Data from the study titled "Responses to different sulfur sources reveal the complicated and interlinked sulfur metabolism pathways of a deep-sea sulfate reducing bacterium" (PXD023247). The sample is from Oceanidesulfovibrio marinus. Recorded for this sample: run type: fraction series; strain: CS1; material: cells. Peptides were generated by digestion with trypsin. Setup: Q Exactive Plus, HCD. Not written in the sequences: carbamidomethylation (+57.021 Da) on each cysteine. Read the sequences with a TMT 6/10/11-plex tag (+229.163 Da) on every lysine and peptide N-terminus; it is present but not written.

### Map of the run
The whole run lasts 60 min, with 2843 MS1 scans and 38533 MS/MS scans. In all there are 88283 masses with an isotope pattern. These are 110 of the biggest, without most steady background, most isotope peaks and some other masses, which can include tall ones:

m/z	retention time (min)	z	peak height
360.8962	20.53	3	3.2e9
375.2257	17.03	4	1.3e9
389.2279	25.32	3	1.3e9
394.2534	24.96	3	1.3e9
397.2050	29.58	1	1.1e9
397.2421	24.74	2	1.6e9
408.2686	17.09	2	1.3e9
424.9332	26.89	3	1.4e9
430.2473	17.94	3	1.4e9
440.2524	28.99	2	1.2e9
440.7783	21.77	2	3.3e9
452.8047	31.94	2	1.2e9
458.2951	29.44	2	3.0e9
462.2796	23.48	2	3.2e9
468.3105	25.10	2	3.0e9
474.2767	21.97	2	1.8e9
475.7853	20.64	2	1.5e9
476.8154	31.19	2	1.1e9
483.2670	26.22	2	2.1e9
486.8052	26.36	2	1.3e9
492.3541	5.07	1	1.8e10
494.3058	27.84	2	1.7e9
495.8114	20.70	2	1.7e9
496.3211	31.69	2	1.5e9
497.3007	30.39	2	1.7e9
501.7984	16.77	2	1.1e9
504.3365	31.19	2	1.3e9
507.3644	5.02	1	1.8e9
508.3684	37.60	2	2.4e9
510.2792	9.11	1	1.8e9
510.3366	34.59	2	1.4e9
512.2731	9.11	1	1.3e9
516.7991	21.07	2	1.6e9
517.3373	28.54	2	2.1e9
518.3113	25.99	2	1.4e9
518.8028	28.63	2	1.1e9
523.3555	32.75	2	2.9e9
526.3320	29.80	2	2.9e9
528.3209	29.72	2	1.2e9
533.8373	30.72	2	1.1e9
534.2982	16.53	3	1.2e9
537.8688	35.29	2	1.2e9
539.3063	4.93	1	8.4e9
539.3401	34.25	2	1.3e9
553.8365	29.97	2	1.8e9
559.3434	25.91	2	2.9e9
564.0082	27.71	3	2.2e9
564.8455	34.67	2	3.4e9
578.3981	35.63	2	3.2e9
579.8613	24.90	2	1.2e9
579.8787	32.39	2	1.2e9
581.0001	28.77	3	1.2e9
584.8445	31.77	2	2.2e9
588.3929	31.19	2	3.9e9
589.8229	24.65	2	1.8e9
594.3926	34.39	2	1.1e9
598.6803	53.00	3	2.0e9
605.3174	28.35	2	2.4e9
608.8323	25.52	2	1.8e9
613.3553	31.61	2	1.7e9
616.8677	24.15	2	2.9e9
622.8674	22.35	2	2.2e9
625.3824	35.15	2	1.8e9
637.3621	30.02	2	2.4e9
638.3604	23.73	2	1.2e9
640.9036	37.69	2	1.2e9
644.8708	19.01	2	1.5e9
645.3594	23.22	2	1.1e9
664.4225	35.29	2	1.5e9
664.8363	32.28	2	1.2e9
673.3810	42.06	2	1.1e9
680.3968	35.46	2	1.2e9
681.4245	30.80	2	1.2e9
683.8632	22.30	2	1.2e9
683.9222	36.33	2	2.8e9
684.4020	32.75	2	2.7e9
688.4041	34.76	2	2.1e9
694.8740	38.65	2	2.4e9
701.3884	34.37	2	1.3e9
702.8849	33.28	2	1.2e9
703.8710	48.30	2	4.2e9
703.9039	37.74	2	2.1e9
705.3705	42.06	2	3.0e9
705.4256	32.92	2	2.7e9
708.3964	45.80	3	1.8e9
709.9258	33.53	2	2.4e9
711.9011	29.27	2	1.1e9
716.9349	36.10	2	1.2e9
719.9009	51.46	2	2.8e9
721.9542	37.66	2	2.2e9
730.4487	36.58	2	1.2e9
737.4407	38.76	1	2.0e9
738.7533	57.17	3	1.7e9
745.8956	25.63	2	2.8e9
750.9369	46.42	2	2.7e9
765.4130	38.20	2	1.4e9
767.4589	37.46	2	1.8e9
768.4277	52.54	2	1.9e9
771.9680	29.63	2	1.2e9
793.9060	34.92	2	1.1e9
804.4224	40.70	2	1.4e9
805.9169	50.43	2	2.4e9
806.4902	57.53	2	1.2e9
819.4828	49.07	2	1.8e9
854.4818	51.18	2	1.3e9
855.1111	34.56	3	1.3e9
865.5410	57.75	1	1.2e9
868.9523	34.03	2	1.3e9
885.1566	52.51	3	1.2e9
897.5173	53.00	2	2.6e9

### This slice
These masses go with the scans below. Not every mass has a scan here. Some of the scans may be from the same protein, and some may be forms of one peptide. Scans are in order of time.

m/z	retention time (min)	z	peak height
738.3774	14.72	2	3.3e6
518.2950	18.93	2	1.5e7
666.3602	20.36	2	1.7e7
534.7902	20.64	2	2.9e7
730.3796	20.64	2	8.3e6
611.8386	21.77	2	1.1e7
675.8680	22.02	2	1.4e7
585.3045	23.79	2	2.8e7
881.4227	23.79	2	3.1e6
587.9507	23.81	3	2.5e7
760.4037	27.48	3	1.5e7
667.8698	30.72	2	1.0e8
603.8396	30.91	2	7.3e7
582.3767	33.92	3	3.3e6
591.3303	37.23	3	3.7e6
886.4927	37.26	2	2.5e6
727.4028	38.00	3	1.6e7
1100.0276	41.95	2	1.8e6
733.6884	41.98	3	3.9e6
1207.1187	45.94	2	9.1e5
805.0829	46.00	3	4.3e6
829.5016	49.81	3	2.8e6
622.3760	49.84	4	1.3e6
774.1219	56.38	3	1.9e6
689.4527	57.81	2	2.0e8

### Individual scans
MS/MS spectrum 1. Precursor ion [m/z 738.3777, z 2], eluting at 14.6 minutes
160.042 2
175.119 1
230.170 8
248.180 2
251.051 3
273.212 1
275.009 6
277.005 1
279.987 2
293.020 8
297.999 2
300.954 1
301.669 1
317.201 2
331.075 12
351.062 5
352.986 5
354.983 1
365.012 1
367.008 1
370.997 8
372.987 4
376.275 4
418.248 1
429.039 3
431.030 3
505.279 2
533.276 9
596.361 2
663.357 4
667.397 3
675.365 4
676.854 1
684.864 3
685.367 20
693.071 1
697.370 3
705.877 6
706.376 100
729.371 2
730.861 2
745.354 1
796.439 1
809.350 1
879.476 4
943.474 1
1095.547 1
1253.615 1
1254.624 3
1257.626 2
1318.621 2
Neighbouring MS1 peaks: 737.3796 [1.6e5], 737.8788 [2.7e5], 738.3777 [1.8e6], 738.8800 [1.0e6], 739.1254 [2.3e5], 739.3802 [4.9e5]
Interpreted peaks: 376.275 -> y1; 596.361 -> y3; 667.397 -> y4; 796.439 -> y5; 943.474 -> y6; 317.201 -> b1; 418.248 -> b2; 533.276 -> b3; 809.350 -> b5; 879.476 -> y6-64; 1095.547 -> y8-64; 745.354 -> b5-64; 505.279 -> a3; 706.376 -> precursor-64(2+); 729.371 -> precursor-18(2+); 230.170 -> cleaved tag
Sequence: STDM(ox)EAGYK
P(correct): 90%

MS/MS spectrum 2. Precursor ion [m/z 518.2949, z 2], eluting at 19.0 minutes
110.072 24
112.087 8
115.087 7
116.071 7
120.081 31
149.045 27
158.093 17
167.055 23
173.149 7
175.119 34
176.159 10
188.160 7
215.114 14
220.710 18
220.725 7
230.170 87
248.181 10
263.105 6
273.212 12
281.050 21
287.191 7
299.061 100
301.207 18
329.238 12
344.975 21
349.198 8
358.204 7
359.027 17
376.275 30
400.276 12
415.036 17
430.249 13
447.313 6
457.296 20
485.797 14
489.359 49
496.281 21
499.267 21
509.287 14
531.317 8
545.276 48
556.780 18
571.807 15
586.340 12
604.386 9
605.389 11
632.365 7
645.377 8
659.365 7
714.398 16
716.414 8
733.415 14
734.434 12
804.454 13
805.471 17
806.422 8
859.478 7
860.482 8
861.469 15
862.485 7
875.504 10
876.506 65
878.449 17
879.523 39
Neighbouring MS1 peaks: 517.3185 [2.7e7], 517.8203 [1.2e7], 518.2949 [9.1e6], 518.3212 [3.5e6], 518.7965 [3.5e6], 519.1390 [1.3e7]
Interpreted peaks: 175.119 -> y1; 287.191 -> b1; 400.276 -> b2; 531.317 -> b3; 632.365 -> b4; 733.415 -> b5; 804.454 -> b6; 861.469 -> b7; 158.093 -> y1-17; 215.114 -> y2-17; 509.287 -> precursor-18(2+); 112.087 -> Imm-R-17; 230.170 -> cleaved tag
Sequence: GLMTTAGR
P(correct): 90%

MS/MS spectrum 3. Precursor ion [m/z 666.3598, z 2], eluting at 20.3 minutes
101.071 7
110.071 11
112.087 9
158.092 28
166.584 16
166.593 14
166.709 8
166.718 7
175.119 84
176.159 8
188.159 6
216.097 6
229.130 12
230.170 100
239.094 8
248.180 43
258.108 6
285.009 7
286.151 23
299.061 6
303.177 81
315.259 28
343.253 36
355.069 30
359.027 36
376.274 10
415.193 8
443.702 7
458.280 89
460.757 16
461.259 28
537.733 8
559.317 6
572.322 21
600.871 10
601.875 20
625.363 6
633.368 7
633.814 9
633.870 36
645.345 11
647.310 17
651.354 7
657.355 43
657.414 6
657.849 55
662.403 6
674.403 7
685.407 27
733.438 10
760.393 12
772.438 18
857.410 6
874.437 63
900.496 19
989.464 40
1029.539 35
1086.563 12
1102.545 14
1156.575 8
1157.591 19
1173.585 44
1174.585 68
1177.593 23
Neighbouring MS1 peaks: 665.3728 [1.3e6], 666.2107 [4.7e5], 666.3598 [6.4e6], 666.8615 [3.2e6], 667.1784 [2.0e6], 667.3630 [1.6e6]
Interpreted peaks: 175.119 -> y1; 303.177 -> y3; 647.310 -> y6; 760.393 -> y7; 874.437 -> y8; 989.464 -> y9; 343.253 -> b1; 458.280 -> b2; 572.322 -> b3; 685.407 -> b4; 772.438 -> b5; 900.496 -> b6; 1029.539 -> b7; 1086.563 -> b8; 1157.591 -> b9; 158.092 -> y1-17; 229.130 -> y2-17; 286.151 -> y3-17; 415.193 -> y4-17; 857.410 -> y8-17; 315.259 -> a1; 657.414 -> a4; 657.355 -> precursor-18(2+); 657.849 -> precursor-17(2+); 216.097 -> SQ internal; 258.108 -> QE internal; 101.071 -> Imm-Q; 112.087 -> Imm-R-17; 230.170 -> cleaved tag
Sequence: IN(deam)NLSQEGAR
P(correct): 99%

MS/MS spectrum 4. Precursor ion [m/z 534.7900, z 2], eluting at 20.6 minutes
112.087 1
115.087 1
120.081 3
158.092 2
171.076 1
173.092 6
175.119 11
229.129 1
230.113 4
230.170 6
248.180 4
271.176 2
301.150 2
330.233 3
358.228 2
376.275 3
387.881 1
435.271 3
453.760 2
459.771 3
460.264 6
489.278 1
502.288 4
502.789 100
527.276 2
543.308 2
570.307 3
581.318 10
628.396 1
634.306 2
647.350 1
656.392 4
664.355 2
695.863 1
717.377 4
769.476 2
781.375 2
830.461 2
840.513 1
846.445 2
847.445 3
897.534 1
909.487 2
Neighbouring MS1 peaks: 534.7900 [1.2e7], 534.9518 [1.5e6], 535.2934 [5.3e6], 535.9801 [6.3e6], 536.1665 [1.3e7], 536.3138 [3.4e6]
Interpreted peaks: 175.119 -> y1; 435.271 -> y3; 634.306 -> b4; 781.375 -> b5; 158.092 -> y1-17; 271.176 -> y2-17; 570.307 -> b4-64; 717.377 -> b5-64; 830.461 -> b6-64; 502.789 -> precursor-64(2+); 112.087 -> Imm-R-17; 120.081 -> Imm-F; 230.170 -> cleaved tag
Sequence: M(ox)EAGFIR
P(correct): 40%

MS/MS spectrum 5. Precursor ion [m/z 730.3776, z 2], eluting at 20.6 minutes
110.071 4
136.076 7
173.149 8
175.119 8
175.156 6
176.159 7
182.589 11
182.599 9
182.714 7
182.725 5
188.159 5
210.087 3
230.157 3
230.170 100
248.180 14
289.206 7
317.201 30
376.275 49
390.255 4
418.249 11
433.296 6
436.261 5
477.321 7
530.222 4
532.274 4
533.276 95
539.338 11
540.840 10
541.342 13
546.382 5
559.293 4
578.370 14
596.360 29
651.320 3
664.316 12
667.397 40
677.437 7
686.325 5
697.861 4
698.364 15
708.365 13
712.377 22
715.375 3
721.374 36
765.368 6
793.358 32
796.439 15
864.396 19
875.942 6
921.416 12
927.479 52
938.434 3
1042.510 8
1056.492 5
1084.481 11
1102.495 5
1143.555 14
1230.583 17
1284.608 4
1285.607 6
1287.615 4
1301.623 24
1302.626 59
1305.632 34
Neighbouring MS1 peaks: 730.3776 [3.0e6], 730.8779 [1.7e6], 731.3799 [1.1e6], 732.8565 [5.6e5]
Against scan 1, the neutral mass is about 16.00 Da lighter. Recurring here: that scan's b1, b2, b3, y1, y3, y4 and y5. Moved by the same mass: scan 1's b5 to 793.358, y6 to 927.479.
Interpreted peaks: 376.275 -> y1; 539.338 -> y2; 596.360 -> y3; 667.397 -> y4; 796.439 -> y5; 927.479 -> y6; 1042.510 -> y7; 1143.555 -> y8; 317.201 -> b1; 418.249 -> b2; 533.276 -> b3; 664.316 -> b4; 793.358 -> b5; 864.396 -> b6; 921.416 -> b7; 1084.481 -> b8; 289.206 -> a1; 390.255 -> a2; 765.368 -> a5; 1056.492 -> a8; 721.374 -> precursor-18(2+); 136.076 -> Imm-Y; 230.170 -> cleaved tag
Sequence: STDMEAGYK
P(correct): 99%

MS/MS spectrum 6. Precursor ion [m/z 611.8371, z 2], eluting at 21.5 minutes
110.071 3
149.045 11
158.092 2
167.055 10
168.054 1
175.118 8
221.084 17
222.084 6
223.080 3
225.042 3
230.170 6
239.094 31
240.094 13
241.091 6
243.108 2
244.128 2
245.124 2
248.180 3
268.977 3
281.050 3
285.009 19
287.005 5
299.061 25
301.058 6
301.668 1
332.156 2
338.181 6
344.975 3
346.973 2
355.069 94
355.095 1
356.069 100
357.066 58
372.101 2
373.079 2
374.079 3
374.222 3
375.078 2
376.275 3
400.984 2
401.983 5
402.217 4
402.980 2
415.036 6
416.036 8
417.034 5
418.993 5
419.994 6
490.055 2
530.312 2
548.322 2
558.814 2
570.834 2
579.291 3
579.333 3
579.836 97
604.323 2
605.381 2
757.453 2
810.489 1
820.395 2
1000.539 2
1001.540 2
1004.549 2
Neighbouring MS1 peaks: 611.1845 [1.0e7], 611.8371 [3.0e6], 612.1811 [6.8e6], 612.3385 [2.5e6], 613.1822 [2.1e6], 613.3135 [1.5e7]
Interpreted peaks: 175.118 -> y1; 402.217 -> b2; 158.092 -> y1-17; 245.124 -> y2-17; 332.156 -> y3-17; 757.453 -> y7-64; 810.489 -> b6-64; 374.222 -> a2; 579.836 -> precursor-64(2+); 230.170 -> cleaved tag
Sequence: GDM(ox)VILSSR
P(correct): 90%

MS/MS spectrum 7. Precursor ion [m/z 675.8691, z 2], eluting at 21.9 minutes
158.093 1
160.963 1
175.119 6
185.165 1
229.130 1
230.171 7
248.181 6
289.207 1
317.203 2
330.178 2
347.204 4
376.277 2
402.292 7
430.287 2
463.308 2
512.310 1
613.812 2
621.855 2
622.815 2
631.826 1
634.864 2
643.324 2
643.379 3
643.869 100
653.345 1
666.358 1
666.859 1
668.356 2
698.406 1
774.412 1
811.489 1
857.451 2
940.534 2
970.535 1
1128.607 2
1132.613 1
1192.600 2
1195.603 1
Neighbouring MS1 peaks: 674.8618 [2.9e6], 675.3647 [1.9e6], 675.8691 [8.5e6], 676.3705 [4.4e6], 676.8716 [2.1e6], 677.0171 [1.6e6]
Interpreted peaks: 175.119 -> y1; 347.204 -> y3; 774.412 -> y7; 317.203 -> b1; 430.287 -> b2; 158.093 -> y1-17; 229.130 -> y2-17; 330.178 -> y3-17; 857.451 -> y8-64; 970.535 -> y9-64; 698.406 -> b5-64; 811.489 -> b6-64; 940.534 -> b7-64; 289.207 -> a1; 402.292 -> a2; 643.869 -> precursor-64(2+); 666.859 -> precursor-18(2+); 230.171 -> cleaved tag
Sequence: SIM(ox)ANIETAR
P(correct): 99%

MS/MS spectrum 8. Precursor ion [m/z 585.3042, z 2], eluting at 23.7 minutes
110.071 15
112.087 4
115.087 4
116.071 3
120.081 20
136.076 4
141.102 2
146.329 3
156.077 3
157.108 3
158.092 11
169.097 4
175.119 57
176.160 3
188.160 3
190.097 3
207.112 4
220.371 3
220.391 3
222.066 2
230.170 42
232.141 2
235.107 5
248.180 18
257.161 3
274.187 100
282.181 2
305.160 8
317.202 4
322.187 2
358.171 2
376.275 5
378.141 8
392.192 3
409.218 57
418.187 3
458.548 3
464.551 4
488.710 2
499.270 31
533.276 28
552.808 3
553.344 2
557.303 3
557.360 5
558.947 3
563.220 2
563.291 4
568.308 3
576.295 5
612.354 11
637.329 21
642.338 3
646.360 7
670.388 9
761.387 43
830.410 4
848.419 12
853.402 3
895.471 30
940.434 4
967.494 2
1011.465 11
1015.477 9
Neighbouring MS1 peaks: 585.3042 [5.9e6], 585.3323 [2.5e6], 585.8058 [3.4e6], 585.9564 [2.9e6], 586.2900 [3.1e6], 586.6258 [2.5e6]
Interpreted peaks: 175.119 -> y1; 322.187 -> y2; 409.218 -> y3; 637.329 -> y5; 853.402 -> y7; 317.202 -> b1; 533.276 -> b3; 646.360 -> b4; 761.387 -> b5; 848.419 -> b6; 157.108 -> y1-18; 158.092 -> y1-17; 305.160 -> y2-17; 392.192 -> y3-17; 830.410 -> b6-18; 576.295 -> precursor-18(2+); 207.112 -> SF-28 internal; 235.107 -> SF internal; 112.087 -> Imm-R-17; 120.081 -> Imm-F; 230.170 -> cleaved tag
Sequence: STDLDSFR
P(correct): 99%

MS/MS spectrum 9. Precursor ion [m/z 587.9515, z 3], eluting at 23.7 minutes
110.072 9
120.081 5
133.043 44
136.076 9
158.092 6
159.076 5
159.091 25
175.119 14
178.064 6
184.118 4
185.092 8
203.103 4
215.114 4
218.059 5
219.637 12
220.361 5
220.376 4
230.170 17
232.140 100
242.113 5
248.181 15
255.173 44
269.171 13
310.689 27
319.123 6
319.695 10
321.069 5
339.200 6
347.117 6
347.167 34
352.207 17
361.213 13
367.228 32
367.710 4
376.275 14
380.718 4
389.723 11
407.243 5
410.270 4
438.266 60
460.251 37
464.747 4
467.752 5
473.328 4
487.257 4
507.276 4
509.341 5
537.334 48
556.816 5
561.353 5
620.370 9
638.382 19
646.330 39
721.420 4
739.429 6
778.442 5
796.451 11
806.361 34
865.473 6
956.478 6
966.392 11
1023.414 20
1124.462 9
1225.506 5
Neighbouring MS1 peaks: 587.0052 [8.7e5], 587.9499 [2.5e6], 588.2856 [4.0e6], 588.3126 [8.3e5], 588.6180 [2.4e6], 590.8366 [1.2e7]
Interpreted peaks: 175.119 -> y1; 232.140 -> y2; 347.167 -> y3; 460.251 -> y4; 646.330 -> y5; 806.361 -> y6; 966.392 -> y7; 1023.414 -> y8; 1124.462 -> y9; 1225.506 -> y10; 367.228 -> b1; 184.118 -> b1(2+); 438.266 -> b2; 219.637 -> b2(2+); 537.334 -> b3; 269.171 -> b3(2+); 638.382 -> b4; 319.695 -> b4(2+); 739.429 -> b5; 796.451 -> b6; 956.478 -> b7; 158.092 -> y1-17; 215.114 -> y2-17; 620.370 -> b4-18; 310.689 -> b4-18(2+); 721.420 -> b5-18; 361.213 -> b5-18(2+); 778.442 -> b6-18; 389.723 -> b6-18(2+); 410.270 -> a2; 509.341 -> a3; 159.076 -> TG internal; 185.092 -> TT-18 internal; 203.103 -> TT internal; 218.059 -> GC internal; 319.123 -> CW-28 internal; 321.069 -> CC internal; 347.117 -> CW internal; 110.072 -> Imm-H; 133.043 -> Imm-C(cam); 159.091 -> Imm-W; 230.170 -> cleaved tag
Sequence: HAVTTGCCWLDGR
P(correct): 99%

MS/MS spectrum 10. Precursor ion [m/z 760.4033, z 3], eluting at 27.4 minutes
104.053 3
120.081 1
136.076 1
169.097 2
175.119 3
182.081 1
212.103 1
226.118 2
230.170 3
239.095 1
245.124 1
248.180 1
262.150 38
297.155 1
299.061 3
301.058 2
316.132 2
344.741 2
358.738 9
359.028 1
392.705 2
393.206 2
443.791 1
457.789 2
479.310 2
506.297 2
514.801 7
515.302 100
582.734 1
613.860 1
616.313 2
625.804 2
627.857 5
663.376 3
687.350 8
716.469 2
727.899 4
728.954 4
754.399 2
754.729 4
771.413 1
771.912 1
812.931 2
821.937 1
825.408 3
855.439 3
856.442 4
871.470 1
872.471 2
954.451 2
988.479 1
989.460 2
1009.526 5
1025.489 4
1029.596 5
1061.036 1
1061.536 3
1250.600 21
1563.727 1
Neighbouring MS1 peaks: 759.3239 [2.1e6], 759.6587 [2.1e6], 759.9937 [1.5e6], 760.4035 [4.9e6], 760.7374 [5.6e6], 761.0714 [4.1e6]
Interpreted peaks: 175.119 -> y1; 262.150 -> y2; 825.408 -> y7; 954.451 -> y8; 1025.489 -> y9; 1250.600 -> y11; 625.804 -> y11(2+); 1563.727 -> y14; 716.469 -> b2; 358.738 -> b2(2+); 457.789 -> b4(2+); 1029.596 -> b5; 515.302 -> b5(2+); 627.857 -> b7(2+); 663.376 -> b8(2+); 727.899 -> b9(2+); 771.413 -> b10(2+); 821.937 -> b11(2+); 1009.526 -> b14(2+); 245.124 -> y2-17; 506.297 -> b5-18(2+); 812.931 -> b11-18(2+); 754.399 -> precursor-18(3+); 754.729 -> precursor-17(3+); 226.118 -> PQ internal; 297.155 -> PQA internal; 120.081 -> Imm-F; 230.170 -> cleaved tag; 771.912 -> b10(2+) M+1
Sequence: KEPTDPQAESTFLDSR
P(correct): 99%

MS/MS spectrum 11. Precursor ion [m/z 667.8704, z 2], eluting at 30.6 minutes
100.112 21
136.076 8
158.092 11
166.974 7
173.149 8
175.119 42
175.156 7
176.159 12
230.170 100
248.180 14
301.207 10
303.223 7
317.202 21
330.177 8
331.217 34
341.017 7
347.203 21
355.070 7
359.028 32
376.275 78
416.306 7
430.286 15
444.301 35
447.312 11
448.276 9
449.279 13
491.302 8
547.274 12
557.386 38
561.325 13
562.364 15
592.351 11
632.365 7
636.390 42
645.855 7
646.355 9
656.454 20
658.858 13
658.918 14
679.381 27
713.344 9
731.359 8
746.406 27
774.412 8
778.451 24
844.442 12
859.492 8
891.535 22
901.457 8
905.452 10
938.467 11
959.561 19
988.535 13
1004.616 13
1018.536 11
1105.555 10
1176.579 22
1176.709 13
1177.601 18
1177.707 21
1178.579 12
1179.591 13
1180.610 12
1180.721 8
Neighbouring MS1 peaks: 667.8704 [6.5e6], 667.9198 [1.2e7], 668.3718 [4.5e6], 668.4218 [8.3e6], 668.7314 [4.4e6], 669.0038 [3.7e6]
Compared with scan 7, the neutral mass is about 16.00 Da lighter. Shared peaks include that scan's b1, b2, y1, y3 and y7.
Interpreted peaks: 175.119 -> y1; 347.203 -> y3; 774.412 -> y7; 905.452 -> y8; 1018.536 -> y9; 317.202 -> b1; 430.286 -> b2; 561.325 -> b3; 632.365 -> b4; 746.406 -> b5; 859.492 -> b6; 988.535 -> b7; 158.092 -> y1-17; 330.177 -> y3-17; 658.858 -> precursor-18(2+); 230.170 -> cleaved tag
Sequence: SIMANIETAR
P(correct): 99%
Probably mixed in: TIIVSTDK (2+), giving 376.275 -> y1; 444.301 -> b2; 491.302 -> y2; 557.386 -> b3; 592.351 -> y3; 656.454 -> b4; 679.381 -> y4; 778.451 -> y5; 891.535 -> y6; 959.561 -> b7; 1004.616 -> y7

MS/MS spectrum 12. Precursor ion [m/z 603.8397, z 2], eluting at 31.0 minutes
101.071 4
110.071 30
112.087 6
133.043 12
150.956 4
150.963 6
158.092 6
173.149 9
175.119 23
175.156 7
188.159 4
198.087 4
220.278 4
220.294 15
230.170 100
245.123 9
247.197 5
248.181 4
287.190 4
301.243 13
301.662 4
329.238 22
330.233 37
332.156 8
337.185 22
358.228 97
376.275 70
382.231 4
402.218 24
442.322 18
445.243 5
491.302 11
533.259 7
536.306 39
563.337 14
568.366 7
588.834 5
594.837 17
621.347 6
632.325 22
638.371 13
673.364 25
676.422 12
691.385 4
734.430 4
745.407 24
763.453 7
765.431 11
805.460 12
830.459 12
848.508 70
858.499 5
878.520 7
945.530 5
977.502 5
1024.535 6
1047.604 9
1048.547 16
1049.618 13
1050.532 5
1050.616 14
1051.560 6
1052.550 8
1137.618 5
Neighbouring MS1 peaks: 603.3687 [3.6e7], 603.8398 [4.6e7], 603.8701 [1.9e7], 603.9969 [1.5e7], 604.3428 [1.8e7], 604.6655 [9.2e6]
Interpreted peaks: 175.119 -> y1; 805.460 -> y7; 287.190 -> b1; 402.218 -> b2; 533.259 -> b3; 632.325 -> b4; 745.407 -> b5; 858.499 -> b6; 945.530 -> b7; 158.092 -> y1-17; 245.123 -> y2-17; 332.156 -> y3-17; 445.243 -> y4-17; 594.837 -> precursor-18(2+); 112.087 -> Imm-R-17; 230.170 -> cleaved tag
Sequence: GDMVILSSR
P(correct): 99%
Probably mixed in: VYALSTCIHCK (3+), giving 376.275 -> y1; 536.306 -> y2; 563.337 -> b3; 673.364 -> y3; 676.422 -> b4; 763.453 -> b5; 1024.535 -> b7; 1137.618 -> b8

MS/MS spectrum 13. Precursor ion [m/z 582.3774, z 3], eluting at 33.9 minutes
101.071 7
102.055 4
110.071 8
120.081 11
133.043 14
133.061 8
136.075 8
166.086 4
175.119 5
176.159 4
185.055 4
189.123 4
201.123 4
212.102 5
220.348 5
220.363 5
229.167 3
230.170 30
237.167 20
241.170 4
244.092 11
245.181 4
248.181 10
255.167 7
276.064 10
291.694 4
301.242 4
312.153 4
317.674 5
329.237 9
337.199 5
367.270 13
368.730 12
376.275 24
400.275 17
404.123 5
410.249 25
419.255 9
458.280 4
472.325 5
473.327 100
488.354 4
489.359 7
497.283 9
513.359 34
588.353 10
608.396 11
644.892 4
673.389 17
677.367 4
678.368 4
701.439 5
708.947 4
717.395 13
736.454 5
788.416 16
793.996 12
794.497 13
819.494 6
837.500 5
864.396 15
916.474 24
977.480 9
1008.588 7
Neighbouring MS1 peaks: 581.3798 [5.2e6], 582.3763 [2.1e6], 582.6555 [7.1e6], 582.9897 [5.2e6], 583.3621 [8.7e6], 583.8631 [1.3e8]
Interpreted peaks: 376.275 -> y1; 367.270 -> y2(2+); 708.947 -> y9(2+); 329.237 -> b1; 458.280 -> b2; 301.242 -> a1; 102.055 -> Imm-E; 230.170 -> cleaved tag
Sequence: VEIVAVGDKK
P(correct): 65%

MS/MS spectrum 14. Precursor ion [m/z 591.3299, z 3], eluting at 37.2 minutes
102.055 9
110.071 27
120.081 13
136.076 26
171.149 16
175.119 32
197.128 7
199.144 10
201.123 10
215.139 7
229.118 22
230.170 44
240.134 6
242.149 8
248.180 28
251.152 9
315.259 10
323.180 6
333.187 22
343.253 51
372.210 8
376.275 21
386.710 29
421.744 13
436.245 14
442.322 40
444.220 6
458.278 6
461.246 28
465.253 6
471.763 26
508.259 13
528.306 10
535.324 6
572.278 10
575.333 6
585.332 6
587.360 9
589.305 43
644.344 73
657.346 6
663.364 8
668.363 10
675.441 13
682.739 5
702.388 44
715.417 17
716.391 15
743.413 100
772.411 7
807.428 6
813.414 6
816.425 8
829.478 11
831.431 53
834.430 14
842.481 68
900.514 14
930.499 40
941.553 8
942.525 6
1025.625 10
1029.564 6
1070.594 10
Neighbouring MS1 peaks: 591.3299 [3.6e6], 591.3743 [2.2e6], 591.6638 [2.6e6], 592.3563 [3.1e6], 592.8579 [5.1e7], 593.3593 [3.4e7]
Interpreted peaks: 175.119 -> y1; 333.187 -> y3; 461.246 -> y4; 589.305 -> y5; 702.388 -> y6; 831.431 -> y7; 930.499 -> y8; 1029.564 -> y9; 458.278 -> b2; 644.344 -> b4; 743.413 -> b5; 842.481 -> b6; 941.553 -> b7; 1070.594 -> b8; 444.220 -> y4-17; 572.278 -> y5-17; 813.414 -> y7-18; 715.417 -> a5; 171.149 -> VV-28 internal; 199.144 -> VV internal; 201.123 -> VE-28 internal; 229.118 -> VE internal; 242.149 -> IQ internal; 102.055 -> Imm-E; 230.170 -> cleaved tag
Sequence: EVEGVVVEIQQGTR
P(correct): 99%

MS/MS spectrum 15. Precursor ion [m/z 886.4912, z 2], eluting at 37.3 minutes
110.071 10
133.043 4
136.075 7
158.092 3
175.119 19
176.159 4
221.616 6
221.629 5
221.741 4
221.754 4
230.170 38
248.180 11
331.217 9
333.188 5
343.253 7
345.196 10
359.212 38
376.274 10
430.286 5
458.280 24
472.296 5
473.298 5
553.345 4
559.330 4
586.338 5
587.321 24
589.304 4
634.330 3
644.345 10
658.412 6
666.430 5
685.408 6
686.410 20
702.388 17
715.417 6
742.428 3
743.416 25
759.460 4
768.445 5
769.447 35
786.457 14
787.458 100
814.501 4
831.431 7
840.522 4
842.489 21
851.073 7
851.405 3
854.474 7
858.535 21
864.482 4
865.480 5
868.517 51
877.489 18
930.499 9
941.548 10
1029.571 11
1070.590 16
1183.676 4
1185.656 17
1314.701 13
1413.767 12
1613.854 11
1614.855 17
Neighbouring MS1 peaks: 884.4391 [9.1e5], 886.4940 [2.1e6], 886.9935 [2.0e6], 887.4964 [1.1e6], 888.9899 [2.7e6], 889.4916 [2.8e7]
The same neutral mass as scan 14, at another charge and at about the same time. The peaks in common include that scan's b8, y1, y3, y5, y6, y7, y8 and y9.
Interpreted peaks: 175.119 -> y1; 333.188 -> y3; 589.304 -> y5; 702.388 -> y6; 831.431 -> y7; 930.499 -> y8; 1029.571 -> y9; 1185.656 -> y11; 1314.701 -> y12; 1413.767 -> y13; 359.212 -> b1; 458.280 -> b2; 587.321 -> b3; 644.345 -> b4; 743.416 -> b5; 842.489 -> b6; 941.548 -> b7; 1070.590 -> b8; 1183.676 -> b9; 158.092 -> y1-17; 331.217 -> a1; 430.286 -> a2; 559.330 -> a3; 715.417 -> a5; 877.489 -> precursor-18(2+); 230.170 -> cleaved tag
Sequence: EVEGVVVEIQQGTR
P(correct): 99%

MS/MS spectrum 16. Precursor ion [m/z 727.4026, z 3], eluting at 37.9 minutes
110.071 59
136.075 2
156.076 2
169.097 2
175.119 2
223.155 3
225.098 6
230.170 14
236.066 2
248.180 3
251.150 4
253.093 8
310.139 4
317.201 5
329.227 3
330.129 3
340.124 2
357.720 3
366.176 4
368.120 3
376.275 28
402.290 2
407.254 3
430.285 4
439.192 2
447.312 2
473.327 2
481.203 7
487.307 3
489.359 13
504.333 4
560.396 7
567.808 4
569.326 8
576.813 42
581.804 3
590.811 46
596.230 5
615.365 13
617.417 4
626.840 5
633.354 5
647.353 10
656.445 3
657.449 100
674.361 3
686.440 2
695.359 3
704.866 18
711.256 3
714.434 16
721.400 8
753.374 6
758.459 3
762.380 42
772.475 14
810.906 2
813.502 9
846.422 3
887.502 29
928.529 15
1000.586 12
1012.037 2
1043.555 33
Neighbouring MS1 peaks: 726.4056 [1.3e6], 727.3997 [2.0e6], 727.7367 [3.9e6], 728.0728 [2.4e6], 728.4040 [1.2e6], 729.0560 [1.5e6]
Interpreted peaks: 376.275 -> y1; 489.359 -> y2; 560.396 -> y3; 657.449 -> y4; 329.227 -> y4(2+); 772.475 -> y5; 887.502 -> y6; 1000.586 -> y7; 569.326 -> y8(2+); 626.840 -> y9(2+); 317.201 -> b1; 430.285 -> b2; 487.307 -> b3; 615.365 -> b4; 714.434 -> b5; 813.502 -> b6; 928.529 -> b7; 1043.555 -> b8; 590.811 -> b9(2+); 647.353 -> b10(2+); 704.866 -> b11(2+); 762.380 -> b12(2+); 810.906 -> b13(2+); 846.422 -> b14(2+); 581.804 -> b9-18(2+); 753.374 -> b12-18(2+); 402.290 -> a2; 686.440 -> a5; 721.400 -> precursor-18(3+); 169.097 -> PA internal; 223.155 -> HI-28 internal; 225.098 -> DH-28 internal; 251.150 -> HI internal; 253.093 -> DH internal; 330.129 -> VDD internal; 366.176 -> DHI internal; 368.120 -> DDH internal; 481.203 -> DDHI internal; 110.071 -> Imm-H; 230.170 -> cleaved tag
Sequence: SIGQVVDDHIDDPALK
P(correct): 99%

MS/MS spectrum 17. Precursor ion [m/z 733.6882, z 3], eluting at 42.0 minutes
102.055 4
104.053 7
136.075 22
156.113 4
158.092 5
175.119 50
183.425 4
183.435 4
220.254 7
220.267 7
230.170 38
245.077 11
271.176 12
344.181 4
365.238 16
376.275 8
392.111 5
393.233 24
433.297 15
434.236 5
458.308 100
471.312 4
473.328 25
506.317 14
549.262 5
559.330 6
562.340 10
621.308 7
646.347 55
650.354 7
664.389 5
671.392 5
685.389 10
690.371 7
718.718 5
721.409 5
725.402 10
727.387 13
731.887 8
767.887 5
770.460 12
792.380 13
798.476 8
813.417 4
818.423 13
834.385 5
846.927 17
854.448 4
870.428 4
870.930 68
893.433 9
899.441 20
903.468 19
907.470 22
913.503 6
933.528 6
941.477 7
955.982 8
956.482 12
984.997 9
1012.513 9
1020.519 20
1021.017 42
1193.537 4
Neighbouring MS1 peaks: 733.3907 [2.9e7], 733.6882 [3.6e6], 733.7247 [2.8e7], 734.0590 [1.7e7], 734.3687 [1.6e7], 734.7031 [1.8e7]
Interpreted peaks: 175.119 -> y1; 434.236 -> y4; 549.262 -> y5; 792.380 -> y8; 893.433 -> y9; 559.330 -> b3; 690.371 -> b4; 818.423 -> b5; 1193.537 -> b8; 158.092 -> y1-17; 102.055 -> Imm-E; 104.053 -> Imm-M; 230.170 -> cleaved tag
Sequence: ELSMQMDELTGSVDSTAR
P(correct): 90%
Probably mixed in: AMGPVIDEM(ox)ASEYEGK (3+), giving 376.275 -> y1; 433.297 -> y2; 562.340 -> y3; 685.389 -> b5; 725.402 -> y4; 798.476 -> b6; 854.448 -> y5; 913.503 -> b7; 941.477 -> y6; 1012.513 -> y7

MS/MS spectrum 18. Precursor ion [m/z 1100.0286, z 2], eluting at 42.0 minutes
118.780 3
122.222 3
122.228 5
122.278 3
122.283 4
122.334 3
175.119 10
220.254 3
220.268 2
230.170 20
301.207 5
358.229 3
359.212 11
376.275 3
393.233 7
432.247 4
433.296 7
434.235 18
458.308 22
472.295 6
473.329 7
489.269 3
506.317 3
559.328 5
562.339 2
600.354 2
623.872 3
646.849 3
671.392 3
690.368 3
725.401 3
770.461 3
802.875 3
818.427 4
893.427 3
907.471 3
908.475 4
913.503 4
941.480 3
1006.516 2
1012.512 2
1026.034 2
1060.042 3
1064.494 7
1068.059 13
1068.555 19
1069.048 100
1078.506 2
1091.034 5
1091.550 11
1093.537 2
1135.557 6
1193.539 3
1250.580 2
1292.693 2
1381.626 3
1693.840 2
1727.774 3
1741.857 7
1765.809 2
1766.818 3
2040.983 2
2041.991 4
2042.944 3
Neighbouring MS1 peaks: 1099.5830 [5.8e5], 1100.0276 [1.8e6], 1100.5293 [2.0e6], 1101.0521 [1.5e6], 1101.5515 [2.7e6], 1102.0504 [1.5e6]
The same neutral mass as scan 17, at another charge and at about the same time. Shared peaks include scan 17's b3, b4, b5, b8, y1, y4 and y9.
Interpreted peaks: 175.119 -> y1; 434.235 -> y4; 893.427 -> y9; 1006.516 -> y10; 1135.557 -> y11; 1250.580 -> y12; 1381.626 -> y13; 359.212 -> b1; 472.295 -> b2; 559.328 -> b3; 690.368 -> b4; 818.427 -> b5; 1064.494 -> b7; 1193.539 -> b8; 1765.809 -> b14; 230.170 -> cleaved tag; 1766.818 -> b14 M+1
Sequence: ELSMQMDELTGSVDSTAR
P(correct): 99%

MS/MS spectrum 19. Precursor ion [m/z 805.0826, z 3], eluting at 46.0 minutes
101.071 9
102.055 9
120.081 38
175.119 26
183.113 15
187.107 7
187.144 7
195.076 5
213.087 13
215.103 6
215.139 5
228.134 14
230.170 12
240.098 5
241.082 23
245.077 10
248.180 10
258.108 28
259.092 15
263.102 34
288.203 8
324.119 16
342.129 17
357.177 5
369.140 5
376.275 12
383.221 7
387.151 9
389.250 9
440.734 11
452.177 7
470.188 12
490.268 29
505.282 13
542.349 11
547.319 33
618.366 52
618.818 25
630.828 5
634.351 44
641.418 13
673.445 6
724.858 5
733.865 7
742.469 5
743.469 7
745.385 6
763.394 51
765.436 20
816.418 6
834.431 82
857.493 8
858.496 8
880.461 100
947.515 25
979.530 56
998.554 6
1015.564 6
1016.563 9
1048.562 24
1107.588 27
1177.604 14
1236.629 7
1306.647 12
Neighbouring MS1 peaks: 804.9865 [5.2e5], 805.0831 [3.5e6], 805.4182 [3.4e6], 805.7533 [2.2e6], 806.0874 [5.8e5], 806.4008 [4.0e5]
Interpreted peaks: 175.119 -> y1; 288.203 -> y2; 389.250 -> y3; 547.319 -> y5; 634.351 -> y6; 763.394 -> y7; 834.431 -> y8; 947.515 -> y9; 1048.562 -> y10; 1177.604 -> y11; 1306.647 -> y12; 505.282 -> b3; 618.366 -> b4; 765.436 -> b5; 880.461 -> b6; 979.530 -> b7; 1107.588 -> b8; 1236.629 -> b9; 745.385 -> y7-18; 816.418 -> y8-18; 187.107 -> DV-28 internal; 187.144 -> TL-28 internal; 215.103 -> DV internal; 215.139 -> TL internal; 228.134 -> VQ internal; 240.098 -> QE-18 internal; 241.082 -> EE-18 internal; 258.108 -> QE internal; 259.092 -> EE internal; 263.102 -> FD internal; 357.177 -> VQE internal; 369.140 -> QEE-18 internal; 387.151 -> QEE internal; 101.071 -> Imm-Q; 102.055 -> Imm-E; 120.081 -> Imm-F; 230.170 -> cleaved tag
Sequence: STSIFDVQEETLAESGTTLR
P(correct): 99%

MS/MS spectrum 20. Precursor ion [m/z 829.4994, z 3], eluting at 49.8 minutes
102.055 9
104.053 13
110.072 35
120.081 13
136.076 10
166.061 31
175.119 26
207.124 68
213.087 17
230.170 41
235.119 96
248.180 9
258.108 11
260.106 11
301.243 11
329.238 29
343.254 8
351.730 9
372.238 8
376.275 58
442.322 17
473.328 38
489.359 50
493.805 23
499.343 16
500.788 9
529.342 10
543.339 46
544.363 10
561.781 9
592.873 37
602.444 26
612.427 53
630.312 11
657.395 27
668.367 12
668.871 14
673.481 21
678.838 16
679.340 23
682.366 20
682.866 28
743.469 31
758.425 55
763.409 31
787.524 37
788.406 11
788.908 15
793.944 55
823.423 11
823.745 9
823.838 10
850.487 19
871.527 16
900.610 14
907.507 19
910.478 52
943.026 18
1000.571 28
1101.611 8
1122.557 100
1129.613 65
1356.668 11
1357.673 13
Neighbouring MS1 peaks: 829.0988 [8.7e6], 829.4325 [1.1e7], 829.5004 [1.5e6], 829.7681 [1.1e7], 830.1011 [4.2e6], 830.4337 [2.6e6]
Interpreted peaks: 376.275 -> y1; 489.359 -> y2; 602.444 -> y3; 673.481 -> y4; 787.524 -> y5; 900.610 -> y6; 351.730 -> b2(2+); 493.805 -> b5(2+); 543.339 -> b6(2+); 592.873 -> b7(2+); 657.395 -> b8(2+); 758.425 -> b10(2+); 793.944 -> b11(2+); 850.487 -> b12(2+); 907.507 -> b13(2+); 943.026 -> b14(2+); 102.055 -> Imm-E; 230.170 -> cleaved tag
Sequence: KDVNAVVESDALNAILK
P(correct): 99%

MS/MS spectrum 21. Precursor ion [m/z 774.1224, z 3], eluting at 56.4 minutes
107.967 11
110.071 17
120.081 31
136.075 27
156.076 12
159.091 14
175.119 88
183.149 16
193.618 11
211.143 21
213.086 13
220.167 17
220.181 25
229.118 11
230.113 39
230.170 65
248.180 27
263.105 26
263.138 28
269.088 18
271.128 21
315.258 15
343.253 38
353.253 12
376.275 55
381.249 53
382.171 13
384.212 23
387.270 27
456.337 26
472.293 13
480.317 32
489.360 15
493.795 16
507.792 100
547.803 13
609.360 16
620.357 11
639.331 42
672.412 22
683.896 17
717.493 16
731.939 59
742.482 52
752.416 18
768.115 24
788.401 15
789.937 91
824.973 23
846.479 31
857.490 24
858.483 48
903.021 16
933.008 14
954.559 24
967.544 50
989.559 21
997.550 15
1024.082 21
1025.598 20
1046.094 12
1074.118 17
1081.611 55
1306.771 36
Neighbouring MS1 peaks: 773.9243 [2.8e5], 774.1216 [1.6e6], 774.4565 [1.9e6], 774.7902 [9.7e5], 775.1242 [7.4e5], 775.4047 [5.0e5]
Interpreted peaks: 175.119 -> y1; 387.270 -> y3; 742.482 -> y6; 954.559 -> y8; 1025.598 -> y9; 1306.771 -> y12; 731.939 -> y13(2+); 824.973 -> y15(2+); 933.008 -> y17(2+); 989.559 -> y18(2+); 343.253 -> b1; 456.337 -> b2; 672.412 -> b4; 858.483 -> b6; 507.792 -> b7(2+); 683.896 -> b11(2+); 789.937 -> b13(2+); 846.479 -> b14(2+); 903.021 -> b15(2+); 967.544 -> b16(2+); 1024.082 -> b17(2+); 997.550 -> b7-17; 547.803 -> b8-17(2+); 315.258 -> a1; 768.115 -> precursor-18(3+); 183.149 -> PL-28 internal; 211.143 -> PL internal; 213.086 -> PD internal; 229.118 -> DI internal; 230.170 -> cleaved tag
Sequence: LLSEADRPLAAPDILELVR
P(correct): 99%

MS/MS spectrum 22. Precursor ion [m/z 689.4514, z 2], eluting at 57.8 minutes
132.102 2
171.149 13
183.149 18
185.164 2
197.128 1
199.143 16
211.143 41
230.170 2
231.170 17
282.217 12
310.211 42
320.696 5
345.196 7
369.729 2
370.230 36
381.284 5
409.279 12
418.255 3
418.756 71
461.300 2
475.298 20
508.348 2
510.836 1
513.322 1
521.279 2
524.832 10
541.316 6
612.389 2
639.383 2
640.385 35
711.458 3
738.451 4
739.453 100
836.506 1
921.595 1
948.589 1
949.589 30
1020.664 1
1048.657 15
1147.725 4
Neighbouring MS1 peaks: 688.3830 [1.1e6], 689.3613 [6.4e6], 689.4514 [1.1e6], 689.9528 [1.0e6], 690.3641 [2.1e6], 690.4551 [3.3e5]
Interpreted peaks: 132.102 -> y1; 231.170 -> y2; 345.196 -> b1; 541.316 -> b3; 640.385 -> b4; 739.453 -> b5; 836.506 -> b6; 949.589 -> b7; 1048.657 -> b8; 1147.725 -> b9; 513.322 -> a3; 612.389 -> a4; 711.458 -> a5; 921.595 -> a7; 1020.664 -> a8; 310.211 -> VPL internal; 409.279 -> VVPL internal; 508.348 -> PLVVV internal; 230.170 -> cleaved tag
Sequence: DPVVVPLVVVI
P(correct): 99%

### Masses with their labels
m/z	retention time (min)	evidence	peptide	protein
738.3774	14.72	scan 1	STDM(ox)EAGYK	NAD(P)/FAD-dependent oxidoreductase (A0ABX6NGR4)
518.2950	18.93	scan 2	GLMTTAGR	Chemotaxis protein (A0A6P1ZE19)
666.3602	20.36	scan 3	IN(deam)NLSQEGAR	Chemotaxis protein (A0A6P1ZE19)
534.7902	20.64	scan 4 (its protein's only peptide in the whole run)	M(ox)EAGFIR (only a guess)	F0F1 ATP synthase subunit epsilon (A0A6P1ZGX6), if the peptide is right (rests on one peptide)
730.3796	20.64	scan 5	STDMEAGYK	NAD(P)/FAD-dependent oxidoreductase (A0ABX6NGR4)
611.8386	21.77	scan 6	GDM(ox)VILSSR	rnj
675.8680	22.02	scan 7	SIM(ox)ANIETAR	rnj
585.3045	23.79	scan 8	STDLDSFR	rnj
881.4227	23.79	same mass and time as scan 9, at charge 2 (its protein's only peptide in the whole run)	HAVTTGCCWLDGR	maf (rests on one peptide)
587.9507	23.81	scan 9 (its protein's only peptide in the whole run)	HAVTTGCCWLDGR	maf (rests on one peptide)
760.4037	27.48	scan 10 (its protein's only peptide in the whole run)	KEPTDPQAESTFLDSR	treZ (rests on one peptide)
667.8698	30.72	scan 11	SIMANIETAR	rnj
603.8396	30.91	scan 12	GDMVILSSR	rnj
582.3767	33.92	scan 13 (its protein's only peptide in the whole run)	VEIVAVGDKK (uncertain)	hemA, if the peptide is right (rests on one peptide)
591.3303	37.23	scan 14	EVEGVVVEIQQGTR	Chemotaxis protein (A0A6P1ZE19)
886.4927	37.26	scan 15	EVEGVVVEIQQGTR	Chemotaxis protein (A0A6P1ZE19)
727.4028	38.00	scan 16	SIGQVVDDHIDDPALK	NAD(P)/FAD-dependent oxidoreductase (A0ABX6NGR4)
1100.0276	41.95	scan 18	ELSMQMDELTGSVDSTAR	Chemotaxis protein (A0A6P1ZE19)
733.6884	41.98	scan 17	ELSMQMDELTGSVDSTAR	Chemotaxis protein (A0A6P1ZE19)
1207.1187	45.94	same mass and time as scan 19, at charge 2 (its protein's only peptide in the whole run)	STSIFDVQEETLAESGTTLR	Uncharacterized protein (A0ABX6NHU8) (rests on one peptide)
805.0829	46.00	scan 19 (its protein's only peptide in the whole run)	STSIFDVQEETLAESGTTLR	Uncharacterized protein (A0ABX6NHU8) (rests on one peptide)
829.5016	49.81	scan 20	KDVNAVVESDALNAILK	Chemotaxis protein (A0A6P1ZE19)
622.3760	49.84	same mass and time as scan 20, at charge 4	KDVNAVVESDALNAILK	Chemotaxis protein (A0A6P1ZE19)
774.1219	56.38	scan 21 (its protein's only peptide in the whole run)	LLSEADRPLAAPDILELVR	Transcriptional repressor (A0A6P1ZGG3) (rests on one peptide)
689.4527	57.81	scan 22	DPVVVPLVVVI	rnj

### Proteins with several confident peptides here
- Scans 1, 5 and 16: 2 peptides of NAD(P)/FAD-dependent oxidoreductase (E8L03_11200, A0ABX6NGR4). These scans cover residues 222-237 and 389-397 of its 563 residues.
- Scans 2, 3, 14, 15, 17, 18 and 20: 5 peptides of Chemotaxis protein (DQK91_13875, A0A6P1ZE19). These scans cover residues 106-122, 221-228, 411-428, 558-571 and 636-645 of its 783 residues.
- Scans 6, 7, 8, 11, 12 and 22: 4 peptides of Ribonuclease J (rnj, A0ABX6NHR6). These scans cover residues 174-181, 257-266, 323-331 and 542-552 of its 552 residues.